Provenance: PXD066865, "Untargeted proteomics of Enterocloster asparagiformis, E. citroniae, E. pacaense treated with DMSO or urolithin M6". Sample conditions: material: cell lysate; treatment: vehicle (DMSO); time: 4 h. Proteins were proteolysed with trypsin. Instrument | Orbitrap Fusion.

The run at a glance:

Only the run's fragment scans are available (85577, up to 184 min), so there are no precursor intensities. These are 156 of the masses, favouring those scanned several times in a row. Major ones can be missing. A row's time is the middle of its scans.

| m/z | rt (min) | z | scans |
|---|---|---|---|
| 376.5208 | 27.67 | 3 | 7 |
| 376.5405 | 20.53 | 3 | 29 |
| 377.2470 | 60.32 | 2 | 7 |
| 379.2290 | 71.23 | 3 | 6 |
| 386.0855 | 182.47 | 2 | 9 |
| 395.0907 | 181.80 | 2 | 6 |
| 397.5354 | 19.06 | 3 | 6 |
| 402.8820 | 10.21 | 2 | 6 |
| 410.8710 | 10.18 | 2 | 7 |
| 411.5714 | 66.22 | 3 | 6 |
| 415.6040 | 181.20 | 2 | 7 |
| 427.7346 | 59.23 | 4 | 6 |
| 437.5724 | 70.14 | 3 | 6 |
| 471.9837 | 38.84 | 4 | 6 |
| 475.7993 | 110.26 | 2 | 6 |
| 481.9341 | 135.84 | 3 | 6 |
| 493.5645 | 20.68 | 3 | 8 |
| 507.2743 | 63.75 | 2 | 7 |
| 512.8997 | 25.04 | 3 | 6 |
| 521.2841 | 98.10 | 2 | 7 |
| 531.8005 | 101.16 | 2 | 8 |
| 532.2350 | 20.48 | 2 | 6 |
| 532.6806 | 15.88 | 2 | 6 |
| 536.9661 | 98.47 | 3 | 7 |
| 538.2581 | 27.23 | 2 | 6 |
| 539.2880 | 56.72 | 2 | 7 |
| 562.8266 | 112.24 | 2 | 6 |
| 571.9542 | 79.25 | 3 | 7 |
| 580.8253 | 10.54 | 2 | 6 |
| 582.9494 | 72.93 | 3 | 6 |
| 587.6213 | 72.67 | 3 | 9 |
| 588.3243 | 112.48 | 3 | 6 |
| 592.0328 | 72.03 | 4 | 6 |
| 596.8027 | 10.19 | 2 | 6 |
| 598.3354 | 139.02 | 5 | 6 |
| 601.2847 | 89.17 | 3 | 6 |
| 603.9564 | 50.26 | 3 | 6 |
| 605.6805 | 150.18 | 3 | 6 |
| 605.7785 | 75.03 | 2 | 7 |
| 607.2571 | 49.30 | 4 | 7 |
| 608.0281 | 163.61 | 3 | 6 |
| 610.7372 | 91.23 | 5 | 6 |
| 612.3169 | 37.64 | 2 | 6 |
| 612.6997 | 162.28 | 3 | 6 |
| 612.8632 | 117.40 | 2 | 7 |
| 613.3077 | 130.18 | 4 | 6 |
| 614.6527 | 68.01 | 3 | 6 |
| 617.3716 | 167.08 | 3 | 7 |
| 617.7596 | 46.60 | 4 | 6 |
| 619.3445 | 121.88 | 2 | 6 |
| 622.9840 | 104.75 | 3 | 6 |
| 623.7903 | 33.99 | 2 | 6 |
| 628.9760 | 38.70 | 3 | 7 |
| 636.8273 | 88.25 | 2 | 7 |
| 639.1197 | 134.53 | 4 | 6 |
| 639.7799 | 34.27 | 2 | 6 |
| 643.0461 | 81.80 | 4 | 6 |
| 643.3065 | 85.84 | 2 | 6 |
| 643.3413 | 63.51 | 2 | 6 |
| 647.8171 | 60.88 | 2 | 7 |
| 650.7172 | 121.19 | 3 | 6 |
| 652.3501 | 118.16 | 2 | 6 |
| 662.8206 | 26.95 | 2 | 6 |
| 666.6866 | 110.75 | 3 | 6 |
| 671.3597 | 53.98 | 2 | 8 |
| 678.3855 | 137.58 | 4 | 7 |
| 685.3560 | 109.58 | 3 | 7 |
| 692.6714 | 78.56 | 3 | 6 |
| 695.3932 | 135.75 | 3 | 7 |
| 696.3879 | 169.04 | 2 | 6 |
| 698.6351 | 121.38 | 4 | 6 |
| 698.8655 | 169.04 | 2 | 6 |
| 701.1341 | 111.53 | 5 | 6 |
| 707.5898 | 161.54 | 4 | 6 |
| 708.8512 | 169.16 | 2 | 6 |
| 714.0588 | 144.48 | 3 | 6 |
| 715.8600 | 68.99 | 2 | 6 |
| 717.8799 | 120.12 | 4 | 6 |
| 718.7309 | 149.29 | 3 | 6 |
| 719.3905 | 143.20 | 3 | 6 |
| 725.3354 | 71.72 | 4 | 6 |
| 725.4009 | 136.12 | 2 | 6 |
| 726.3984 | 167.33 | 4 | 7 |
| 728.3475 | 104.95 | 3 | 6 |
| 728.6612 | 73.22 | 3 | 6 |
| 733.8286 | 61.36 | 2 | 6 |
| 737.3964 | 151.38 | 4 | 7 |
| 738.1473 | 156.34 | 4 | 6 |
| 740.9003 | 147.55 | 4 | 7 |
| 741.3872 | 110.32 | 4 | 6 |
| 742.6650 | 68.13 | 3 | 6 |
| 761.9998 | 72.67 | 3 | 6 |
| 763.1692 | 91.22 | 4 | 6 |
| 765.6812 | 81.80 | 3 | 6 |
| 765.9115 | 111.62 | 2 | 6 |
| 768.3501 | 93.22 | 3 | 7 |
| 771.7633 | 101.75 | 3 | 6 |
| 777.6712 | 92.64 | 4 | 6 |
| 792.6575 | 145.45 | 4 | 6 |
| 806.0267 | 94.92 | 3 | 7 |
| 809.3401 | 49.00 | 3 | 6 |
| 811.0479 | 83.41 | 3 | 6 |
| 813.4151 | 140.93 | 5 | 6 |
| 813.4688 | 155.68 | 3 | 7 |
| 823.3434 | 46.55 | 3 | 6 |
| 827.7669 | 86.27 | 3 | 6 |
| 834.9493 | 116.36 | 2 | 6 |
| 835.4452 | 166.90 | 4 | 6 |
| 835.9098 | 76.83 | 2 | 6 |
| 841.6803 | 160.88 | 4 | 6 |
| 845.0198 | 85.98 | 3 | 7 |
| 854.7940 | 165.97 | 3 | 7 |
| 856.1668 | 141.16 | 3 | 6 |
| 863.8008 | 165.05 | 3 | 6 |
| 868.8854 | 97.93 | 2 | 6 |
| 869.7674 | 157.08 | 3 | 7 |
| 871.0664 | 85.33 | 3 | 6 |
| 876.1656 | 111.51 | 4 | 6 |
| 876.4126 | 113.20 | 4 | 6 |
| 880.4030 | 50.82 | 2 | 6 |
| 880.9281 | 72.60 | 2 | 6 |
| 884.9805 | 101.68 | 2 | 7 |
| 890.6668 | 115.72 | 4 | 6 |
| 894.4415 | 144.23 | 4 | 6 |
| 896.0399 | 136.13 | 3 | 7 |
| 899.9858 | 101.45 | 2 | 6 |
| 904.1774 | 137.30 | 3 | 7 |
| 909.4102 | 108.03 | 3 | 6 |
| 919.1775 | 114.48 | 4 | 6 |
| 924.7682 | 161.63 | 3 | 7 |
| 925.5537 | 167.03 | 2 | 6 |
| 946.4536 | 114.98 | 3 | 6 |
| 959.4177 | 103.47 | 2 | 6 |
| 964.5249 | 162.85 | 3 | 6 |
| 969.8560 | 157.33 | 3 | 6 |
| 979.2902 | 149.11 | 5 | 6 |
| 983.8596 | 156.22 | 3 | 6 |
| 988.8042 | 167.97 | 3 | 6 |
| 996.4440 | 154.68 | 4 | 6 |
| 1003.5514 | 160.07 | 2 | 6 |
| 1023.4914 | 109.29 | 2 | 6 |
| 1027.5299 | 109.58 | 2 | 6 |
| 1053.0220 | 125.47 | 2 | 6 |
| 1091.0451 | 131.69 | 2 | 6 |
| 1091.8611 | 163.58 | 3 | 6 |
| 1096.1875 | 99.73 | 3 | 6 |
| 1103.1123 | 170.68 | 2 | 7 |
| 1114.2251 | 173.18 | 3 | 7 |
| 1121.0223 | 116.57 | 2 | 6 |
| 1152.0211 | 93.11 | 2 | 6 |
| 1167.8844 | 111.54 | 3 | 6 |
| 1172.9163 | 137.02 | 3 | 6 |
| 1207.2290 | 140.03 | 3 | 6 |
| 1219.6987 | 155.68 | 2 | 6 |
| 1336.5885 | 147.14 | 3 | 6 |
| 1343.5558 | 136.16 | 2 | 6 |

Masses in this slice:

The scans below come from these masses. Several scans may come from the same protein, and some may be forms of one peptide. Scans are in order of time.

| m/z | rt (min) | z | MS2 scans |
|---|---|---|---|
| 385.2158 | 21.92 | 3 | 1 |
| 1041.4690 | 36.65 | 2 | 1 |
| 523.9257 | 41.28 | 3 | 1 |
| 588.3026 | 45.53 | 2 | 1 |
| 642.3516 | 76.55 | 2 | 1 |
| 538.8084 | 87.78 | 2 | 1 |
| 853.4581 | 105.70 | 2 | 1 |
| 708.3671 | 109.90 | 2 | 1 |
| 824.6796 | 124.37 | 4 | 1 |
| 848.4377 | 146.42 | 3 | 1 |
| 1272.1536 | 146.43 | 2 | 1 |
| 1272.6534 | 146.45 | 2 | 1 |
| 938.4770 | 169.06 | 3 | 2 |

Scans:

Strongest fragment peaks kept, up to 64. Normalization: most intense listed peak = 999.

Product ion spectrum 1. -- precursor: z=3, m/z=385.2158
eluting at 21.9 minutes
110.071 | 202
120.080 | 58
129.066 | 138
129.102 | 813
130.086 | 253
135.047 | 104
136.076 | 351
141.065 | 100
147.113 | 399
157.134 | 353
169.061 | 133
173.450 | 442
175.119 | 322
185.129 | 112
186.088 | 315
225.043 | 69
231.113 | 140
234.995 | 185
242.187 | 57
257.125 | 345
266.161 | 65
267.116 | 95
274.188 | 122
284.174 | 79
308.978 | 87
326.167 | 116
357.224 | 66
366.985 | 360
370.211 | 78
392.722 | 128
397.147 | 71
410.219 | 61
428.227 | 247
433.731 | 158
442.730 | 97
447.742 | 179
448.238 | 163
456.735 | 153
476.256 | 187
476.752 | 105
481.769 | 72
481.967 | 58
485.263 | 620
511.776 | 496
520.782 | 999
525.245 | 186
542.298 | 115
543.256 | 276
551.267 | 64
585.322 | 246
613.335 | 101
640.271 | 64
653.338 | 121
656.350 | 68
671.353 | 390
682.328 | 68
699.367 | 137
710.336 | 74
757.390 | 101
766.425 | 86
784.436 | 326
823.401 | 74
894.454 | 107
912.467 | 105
Peak assignments:
147.113: y1
284.174: y2
428.227: y4
543.256: y5
671.353: y6
784.436: y7
392.722: y7^2+
485.263: y9^2+
520.782: y10^2+
185.129: b2
370.211: b4
129.102: y1-H2O
130.086: y1-NH3
266.161: y2-H2O
410.219: y4-H2O
525.245: y5-H2O
653.338: y6-H2O
766.425: y7-H2O
447.742: y8-H2O^2+
448.238: y8-NH3^2+
476.256: y9-H2O^2+
476.752: y9-NH3^2+
511.776: y10-H2O^2+
157.134: a2
129.066: int AG
186.088: int GQ
242.187: int LK
257.125: int AGQ
397.147: int DSGH
110.071: H immonium
Interpretation: LAGQLKDSGHK (0.99)

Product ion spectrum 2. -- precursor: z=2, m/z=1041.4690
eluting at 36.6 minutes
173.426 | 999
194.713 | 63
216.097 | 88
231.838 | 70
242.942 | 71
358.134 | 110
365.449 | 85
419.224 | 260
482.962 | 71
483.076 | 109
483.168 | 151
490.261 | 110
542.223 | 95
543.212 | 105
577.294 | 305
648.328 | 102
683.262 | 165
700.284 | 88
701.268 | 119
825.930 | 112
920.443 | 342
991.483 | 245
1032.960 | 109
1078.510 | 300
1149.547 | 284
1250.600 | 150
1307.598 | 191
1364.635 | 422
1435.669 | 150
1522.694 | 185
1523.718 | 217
Peak assignments:
419.224: y5
490.261: y6
577.294: y7
648.328: y8
920.443: y11
991.483: y12
1078.510: y13
1149.547: y14
1250.600: y15
1307.598: y16
1364.635: y17
1435.669: y18
1522.694: y19
358.134: b4
542.223: b6-H2O
543.212: b6-NH3
700.284: b8-H2O
701.268: b8-NH3
216.097: a3
1032.960: precursor-NH3^2+
Interpretation: DAGNTTSAGGTASAGNTASAGGTGK (0.99)

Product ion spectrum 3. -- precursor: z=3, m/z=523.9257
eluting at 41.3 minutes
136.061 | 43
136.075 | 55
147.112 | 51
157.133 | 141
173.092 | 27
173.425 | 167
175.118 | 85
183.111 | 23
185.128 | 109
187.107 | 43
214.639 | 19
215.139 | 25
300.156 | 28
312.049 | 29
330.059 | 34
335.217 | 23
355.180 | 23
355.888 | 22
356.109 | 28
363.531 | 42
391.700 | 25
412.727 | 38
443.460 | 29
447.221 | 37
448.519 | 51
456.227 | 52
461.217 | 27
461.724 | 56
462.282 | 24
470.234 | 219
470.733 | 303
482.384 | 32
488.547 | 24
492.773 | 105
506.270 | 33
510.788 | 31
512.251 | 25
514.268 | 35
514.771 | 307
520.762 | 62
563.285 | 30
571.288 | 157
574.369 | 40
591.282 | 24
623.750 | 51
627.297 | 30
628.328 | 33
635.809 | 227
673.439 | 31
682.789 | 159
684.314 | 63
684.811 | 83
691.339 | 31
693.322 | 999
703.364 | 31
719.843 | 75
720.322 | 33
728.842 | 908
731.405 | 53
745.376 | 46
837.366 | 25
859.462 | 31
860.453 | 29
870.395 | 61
Peak assignments:
175.118: y1
412.727: y6^2+
520.762: y8^2+
571.288: y9^2+
635.809: y10^2+
693.322: y11^2+
728.842: y12^2+
185.128: b2
300.156: b3
512.251: y8-NH3^2+
627.297: y10-NH3^2+
684.314: y11-H2O^2+
684.811: y11-NH3^2+
719.843: y12-H2O^2+
720.322: y12-NH3^2+
157.133: a2
Interpretation: IADETSELREHNR (0.98)

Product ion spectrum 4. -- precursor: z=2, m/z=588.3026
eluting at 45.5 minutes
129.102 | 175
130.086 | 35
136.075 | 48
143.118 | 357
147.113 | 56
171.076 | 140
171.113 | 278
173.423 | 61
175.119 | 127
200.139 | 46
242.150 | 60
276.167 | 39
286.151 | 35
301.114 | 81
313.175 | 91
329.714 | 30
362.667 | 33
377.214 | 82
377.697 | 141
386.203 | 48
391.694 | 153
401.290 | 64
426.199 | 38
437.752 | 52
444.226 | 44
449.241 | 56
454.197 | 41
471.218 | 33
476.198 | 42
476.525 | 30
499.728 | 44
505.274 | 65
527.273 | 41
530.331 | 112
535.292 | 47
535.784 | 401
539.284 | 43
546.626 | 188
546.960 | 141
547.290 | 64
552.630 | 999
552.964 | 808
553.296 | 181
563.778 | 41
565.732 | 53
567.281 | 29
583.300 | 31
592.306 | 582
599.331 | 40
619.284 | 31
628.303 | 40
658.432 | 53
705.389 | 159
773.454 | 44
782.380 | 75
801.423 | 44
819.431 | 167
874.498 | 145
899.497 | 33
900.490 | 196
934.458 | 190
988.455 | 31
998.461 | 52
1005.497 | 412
Peak assignments:
175.119: y1
276.167: y2
377.214: y3
505.274: y4
592.306: y5
705.389: y6
819.431: y7
934.458: y8
1005.497: y9
171.113: b2
242.150: b3
471.218: b5
801.423: y7-H2O
454.197: b5-NH3
567.281: b6-NH3
143.118: a2
301.114: int ADN
Interpretation: AVADNISQTTR (0.99)

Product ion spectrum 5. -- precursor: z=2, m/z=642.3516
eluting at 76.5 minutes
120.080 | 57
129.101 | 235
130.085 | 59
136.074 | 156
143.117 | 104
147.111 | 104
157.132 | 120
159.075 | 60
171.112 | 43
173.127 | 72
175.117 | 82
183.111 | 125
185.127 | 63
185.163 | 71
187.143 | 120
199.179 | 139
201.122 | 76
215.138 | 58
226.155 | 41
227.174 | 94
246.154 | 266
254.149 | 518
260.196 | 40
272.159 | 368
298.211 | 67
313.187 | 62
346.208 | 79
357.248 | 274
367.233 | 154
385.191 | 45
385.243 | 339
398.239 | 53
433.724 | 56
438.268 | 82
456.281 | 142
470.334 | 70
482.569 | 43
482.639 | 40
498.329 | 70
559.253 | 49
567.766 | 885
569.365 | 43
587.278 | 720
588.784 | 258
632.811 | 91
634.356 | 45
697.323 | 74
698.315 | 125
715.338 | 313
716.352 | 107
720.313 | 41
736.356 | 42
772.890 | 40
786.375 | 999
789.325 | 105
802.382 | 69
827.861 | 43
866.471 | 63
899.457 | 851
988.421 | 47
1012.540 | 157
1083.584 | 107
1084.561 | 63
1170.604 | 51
Peak assignments:
175.117: y1
246.154: y2
587.278: y5
715.338: y6
786.375: y7
899.457: y8
1012.540: y9
1083.584: y10
1170.604: y11
201.122: b2
272.159: b3
385.243: b4
498.329: b5
569.365: b6
697.323: y6-H2O
698.315: y6-NH3
183.111: b2-H2O
254.149: b3-H2O
367.233: b4-H2O
173.127: a2
357.248: a4
470.334: a5
157.132: int AI-CO
159.075: int SA
185.127: int AI
199.179: int IL-CO
227.174: int IL
298.211: int AIL
313.187: int LAQ
Interpretation: LSAILAQPEDAR (0.99)

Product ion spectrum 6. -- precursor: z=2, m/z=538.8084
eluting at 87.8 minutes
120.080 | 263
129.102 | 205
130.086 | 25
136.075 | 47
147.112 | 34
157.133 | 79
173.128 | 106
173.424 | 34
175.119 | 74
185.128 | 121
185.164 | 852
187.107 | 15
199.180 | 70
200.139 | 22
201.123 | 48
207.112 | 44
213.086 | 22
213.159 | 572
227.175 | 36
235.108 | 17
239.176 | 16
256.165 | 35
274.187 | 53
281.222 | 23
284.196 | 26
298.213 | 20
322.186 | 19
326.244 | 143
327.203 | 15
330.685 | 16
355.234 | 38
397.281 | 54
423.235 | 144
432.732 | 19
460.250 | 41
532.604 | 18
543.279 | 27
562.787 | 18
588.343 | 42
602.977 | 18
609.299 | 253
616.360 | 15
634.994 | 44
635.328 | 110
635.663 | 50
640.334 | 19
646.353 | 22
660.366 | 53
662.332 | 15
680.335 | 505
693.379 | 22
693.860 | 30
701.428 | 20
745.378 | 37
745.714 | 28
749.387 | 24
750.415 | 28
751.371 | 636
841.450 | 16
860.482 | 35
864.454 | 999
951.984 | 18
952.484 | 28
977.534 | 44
Peak assignments:
175.119: y1
322.186: y2
423.235: y3
609.299: y5
680.335: y6
751.371: y7
864.454: y8
432.732: y8^2+
977.534: y9
213.159: b2
326.244: b3
397.281: b4
185.164: a2
157.133: int LA-CO
185.128: int LA
199.180: int IL-CO
227.175: int IL
256.165: int LAA
298.213: int ILA
327.203: int LAAA
120.080: F immonium
Interpretation: VILAAADTFR (0.99)

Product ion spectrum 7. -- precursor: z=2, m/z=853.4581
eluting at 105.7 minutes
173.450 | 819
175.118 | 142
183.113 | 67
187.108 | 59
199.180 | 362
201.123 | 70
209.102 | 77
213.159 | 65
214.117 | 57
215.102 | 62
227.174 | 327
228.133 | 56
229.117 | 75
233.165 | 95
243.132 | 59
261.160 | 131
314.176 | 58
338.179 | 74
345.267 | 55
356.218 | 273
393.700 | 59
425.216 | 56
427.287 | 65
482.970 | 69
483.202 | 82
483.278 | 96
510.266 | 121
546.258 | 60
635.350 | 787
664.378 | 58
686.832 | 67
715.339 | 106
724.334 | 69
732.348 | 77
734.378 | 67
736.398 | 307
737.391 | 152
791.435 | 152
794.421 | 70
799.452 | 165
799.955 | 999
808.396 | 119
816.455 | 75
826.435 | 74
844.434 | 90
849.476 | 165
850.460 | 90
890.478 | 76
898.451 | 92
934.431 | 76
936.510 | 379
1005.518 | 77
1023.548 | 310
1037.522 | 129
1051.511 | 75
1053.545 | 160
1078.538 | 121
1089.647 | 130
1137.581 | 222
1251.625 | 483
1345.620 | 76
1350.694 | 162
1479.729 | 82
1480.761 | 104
Peak assignments:
175.118: y1
338.179: y2
425.216: y3
635.350: y5
736.398: y6
849.476: y7
936.510: y8
1023.548: y9
1137.581: y10
1251.625: y11
1350.694: y12
1479.729: y13
227.174: b2
356.218: b3
1005.518: y9-H2O
1053.545: b10-H2O
199.180: a2
183.113: int SL-H2O
201.123: int SL
214.117: int VN
229.117: int EV
243.132: int LE
Interpretation: LLEVNNSSLTPLSYR (0.99)

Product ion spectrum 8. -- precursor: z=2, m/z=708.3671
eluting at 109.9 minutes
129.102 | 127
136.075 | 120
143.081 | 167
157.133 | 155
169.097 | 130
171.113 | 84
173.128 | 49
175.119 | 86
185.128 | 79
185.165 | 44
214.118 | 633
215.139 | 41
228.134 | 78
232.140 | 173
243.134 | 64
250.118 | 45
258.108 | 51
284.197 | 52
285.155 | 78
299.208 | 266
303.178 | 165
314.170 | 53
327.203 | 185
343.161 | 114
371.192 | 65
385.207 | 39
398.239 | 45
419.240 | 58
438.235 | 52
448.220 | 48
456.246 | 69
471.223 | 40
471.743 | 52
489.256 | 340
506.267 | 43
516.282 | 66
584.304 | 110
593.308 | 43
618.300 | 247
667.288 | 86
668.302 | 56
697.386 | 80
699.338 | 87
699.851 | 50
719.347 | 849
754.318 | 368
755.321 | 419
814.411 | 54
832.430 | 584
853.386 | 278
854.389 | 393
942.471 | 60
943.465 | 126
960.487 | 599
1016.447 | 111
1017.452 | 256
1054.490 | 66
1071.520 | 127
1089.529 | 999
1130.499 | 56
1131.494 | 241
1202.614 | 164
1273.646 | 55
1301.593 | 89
Peak assignments:
175.119: y1
232.140: y2
303.178: y3
489.256: y4
618.300: y5
719.347: y6
832.430: y7
960.487: y8
1089.529: y9
1202.614: y10
1273.646: y11
143.081: b2
214.118: b3
327.203: b4
456.246: b5
584.304: b6
697.386: b7
814.411: y7-H2O
942.471: y8-H2O
943.465: y8-NH3
471.743: y8-H2O^2+
1071.520: y9-H2O
438.235: b5-H2O
299.208: a4
699.851: precursor-NH3^2+
157.133: int AI-CO
185.128: int AI
215.139: int LT
243.134: int IE
258.108: int EQ
314.170: int AIE
371.192: int IEQ
385.207: int AAIE
Interpretation: AAAIEQLTEWAGR (0.99)

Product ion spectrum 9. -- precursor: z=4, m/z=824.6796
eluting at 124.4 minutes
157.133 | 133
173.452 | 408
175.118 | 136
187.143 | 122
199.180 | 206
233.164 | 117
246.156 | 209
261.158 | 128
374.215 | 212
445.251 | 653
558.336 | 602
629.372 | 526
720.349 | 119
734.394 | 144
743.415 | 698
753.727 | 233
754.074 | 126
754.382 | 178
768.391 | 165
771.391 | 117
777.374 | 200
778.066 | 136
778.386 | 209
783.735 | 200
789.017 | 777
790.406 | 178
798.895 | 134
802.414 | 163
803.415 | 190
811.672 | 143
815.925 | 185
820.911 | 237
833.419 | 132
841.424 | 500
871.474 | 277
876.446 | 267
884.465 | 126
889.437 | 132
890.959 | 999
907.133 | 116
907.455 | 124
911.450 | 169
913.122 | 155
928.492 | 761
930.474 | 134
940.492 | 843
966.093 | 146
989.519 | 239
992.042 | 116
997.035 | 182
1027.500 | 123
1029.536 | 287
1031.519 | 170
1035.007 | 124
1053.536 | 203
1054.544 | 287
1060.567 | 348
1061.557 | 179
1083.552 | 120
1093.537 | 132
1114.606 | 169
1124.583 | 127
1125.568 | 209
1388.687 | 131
Peak assignments:
175.118: y1
246.156: y2
374.215: y3
445.251: y4
558.336: y5
629.372: y6
743.415: y7
871.474: y8
928.492: y9
1029.536: y10
841.424: b14^2+
890.959: b15^2+
940.492: b16^2+
997.035: b17^2+
1054.544: b18^2+
889.437: b24^3+
913.122: b25^3+
1124.583: b20-H2O^2+
199.180: a2
Interpretation: IIDKEYADAYRETLVVLDGTTGQNALAQAR at M+1 (0.99)

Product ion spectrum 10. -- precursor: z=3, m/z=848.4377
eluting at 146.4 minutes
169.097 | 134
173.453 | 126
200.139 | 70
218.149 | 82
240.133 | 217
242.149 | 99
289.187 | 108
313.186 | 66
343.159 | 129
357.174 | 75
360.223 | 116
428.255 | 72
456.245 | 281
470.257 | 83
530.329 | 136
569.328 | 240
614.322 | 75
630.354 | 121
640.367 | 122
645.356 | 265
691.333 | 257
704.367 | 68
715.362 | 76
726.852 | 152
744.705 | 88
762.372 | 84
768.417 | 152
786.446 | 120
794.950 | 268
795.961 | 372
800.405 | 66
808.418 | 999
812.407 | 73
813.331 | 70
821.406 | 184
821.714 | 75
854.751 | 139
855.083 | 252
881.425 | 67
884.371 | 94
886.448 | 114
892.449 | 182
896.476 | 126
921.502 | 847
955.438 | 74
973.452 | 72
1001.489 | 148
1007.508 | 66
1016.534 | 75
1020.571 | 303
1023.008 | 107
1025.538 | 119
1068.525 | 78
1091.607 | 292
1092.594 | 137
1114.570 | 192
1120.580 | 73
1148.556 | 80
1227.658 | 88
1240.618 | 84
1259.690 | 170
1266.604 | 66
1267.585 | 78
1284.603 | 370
Peak assignments:
218.149: y2
289.187: y3
360.223: y4
530.329: y6
645.356: y7
808.418: y8
921.502: y9
1020.571: y10
1091.607: y11
1259.690: y13
630.354: y13^2+
343.159: b4
456.245: b5
569.328: b6
640.367: b7
768.417: b8
896.476: b9
1284.603: b13
1007.508: b10-H2O
1266.604: b13-H2O
1267.585: b13-NH3
200.139: a3
169.097: int PA
240.133: int PAA
242.149: int AAV
313.186: int IAQ
357.174: int DAVA
Interpretation: AGVDIIAQQEGSDPAAVIYDAVAAAK (0.99)

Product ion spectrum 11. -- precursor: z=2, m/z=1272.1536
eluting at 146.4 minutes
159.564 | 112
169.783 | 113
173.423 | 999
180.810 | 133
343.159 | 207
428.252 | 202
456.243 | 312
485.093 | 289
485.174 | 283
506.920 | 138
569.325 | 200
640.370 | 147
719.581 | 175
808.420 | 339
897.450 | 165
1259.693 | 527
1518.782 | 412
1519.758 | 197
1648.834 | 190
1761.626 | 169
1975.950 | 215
Same neutral mass as scan 10, in a different charge state and at about the same time. Shared peaks include scan 10's b4, b5, b6, b7, y8 and y13.
Peak assignments:
808.420: y8
1259.693: y13
1518.782: y16
343.159: b4
456.243: b5
569.325: b6
640.370: b7
Interpretation: AGVDIIAQQEGSDPAAVIYDAVAAAK (0.90)

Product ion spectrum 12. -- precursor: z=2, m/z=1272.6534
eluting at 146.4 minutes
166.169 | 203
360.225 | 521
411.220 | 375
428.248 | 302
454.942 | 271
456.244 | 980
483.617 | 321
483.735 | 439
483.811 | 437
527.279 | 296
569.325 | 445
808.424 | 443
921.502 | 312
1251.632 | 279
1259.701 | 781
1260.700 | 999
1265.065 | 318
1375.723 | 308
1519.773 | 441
Peak assignments:
360.225: y4
808.424: y8
921.502: y9
1259.701: y13
456.244: b5
569.325: b6
428.248: a5
1260.700: y13 isotope
Interpretation: AGVDIIAQQEGSDPAAVIYDAVAAAK at M+1 (0.60); alternatively another sequence or form (0.40)

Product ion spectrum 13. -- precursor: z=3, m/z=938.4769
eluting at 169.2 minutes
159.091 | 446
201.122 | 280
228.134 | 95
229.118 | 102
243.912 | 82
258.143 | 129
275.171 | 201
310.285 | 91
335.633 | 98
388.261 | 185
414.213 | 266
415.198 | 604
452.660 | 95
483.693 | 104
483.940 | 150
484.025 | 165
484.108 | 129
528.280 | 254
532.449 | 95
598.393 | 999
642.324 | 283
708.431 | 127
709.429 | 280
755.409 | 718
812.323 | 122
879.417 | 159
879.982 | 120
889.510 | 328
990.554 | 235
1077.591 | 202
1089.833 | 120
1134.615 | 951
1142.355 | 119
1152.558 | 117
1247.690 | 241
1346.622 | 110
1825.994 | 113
Peak assignments: no ion series assigned
Interpretation: none found

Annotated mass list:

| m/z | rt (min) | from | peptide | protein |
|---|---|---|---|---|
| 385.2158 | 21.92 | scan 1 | LAGQLKDSGHK | ftsY |
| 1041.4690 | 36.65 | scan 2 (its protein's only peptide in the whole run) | DAGNTTSAGGTASAGNTASAGGTGK | PHP domain-containing protein (A0AA41FKR0) (rests on one peptide) |
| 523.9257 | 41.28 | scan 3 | IADETSELREHNR | ATPase involved in DNA repair (C0CUR4) |
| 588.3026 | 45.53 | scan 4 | AVADNISQTTR | ATPase involved in DNA repair (C0CUR4) |
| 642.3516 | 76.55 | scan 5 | LSAILAQPEDAR | Phosphatase (A0ABV1DAN9) |
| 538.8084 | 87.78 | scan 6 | VILAAADTFR | ftsY |
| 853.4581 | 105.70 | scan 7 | LLEVNNSSLTPLSYR | Phosphatase (A0ABV1DAN9) |
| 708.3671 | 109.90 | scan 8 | AAAIEQLTEWAGR | ftsY |
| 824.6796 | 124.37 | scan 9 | IIDKEYADAYRETLVVLDGTTGQNALAQAR at M+1 | ftsY |
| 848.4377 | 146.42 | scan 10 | AGVDIIAQQEGSDPAAVIYDAVAAAK | ftsY |
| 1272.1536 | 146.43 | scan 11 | AGVDIIAQQEGSDPAAVIYDAVAAAK | ftsY |
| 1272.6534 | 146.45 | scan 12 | AGVDIIAQQEGSDPAAVIYDAVAAAK at M+1 (uncertain) | ftsY, if the peptide is right |
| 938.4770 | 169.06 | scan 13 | unknown | - |

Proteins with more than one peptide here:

- Scans 1, 6, 8, 9, 10 and 11: 5 peptides of Signal recognition particle receptor FtsY (ftsY, A0A3E2VH32, Enterocloster citroniae). These scans cover residues 126-185 and 216-245 of its 312 residues. Scan 12 may belong here too.
- Scans 3 and 4: 2 peptides of ATPase involved in DNA repair (CLOSTASPAR_00756, C0CUR4, [Clostridium] asparagiforme). These scans cover residues 49-59 and 99-111 of its 361 residues.
- Scans 5 and 7: 2 peptides of Phosphatase (WMQ36_20900, A0ABV1DAN9, Enterocloster hominis). These scans cover residues 155-169 and 237-248 of its 269 residues.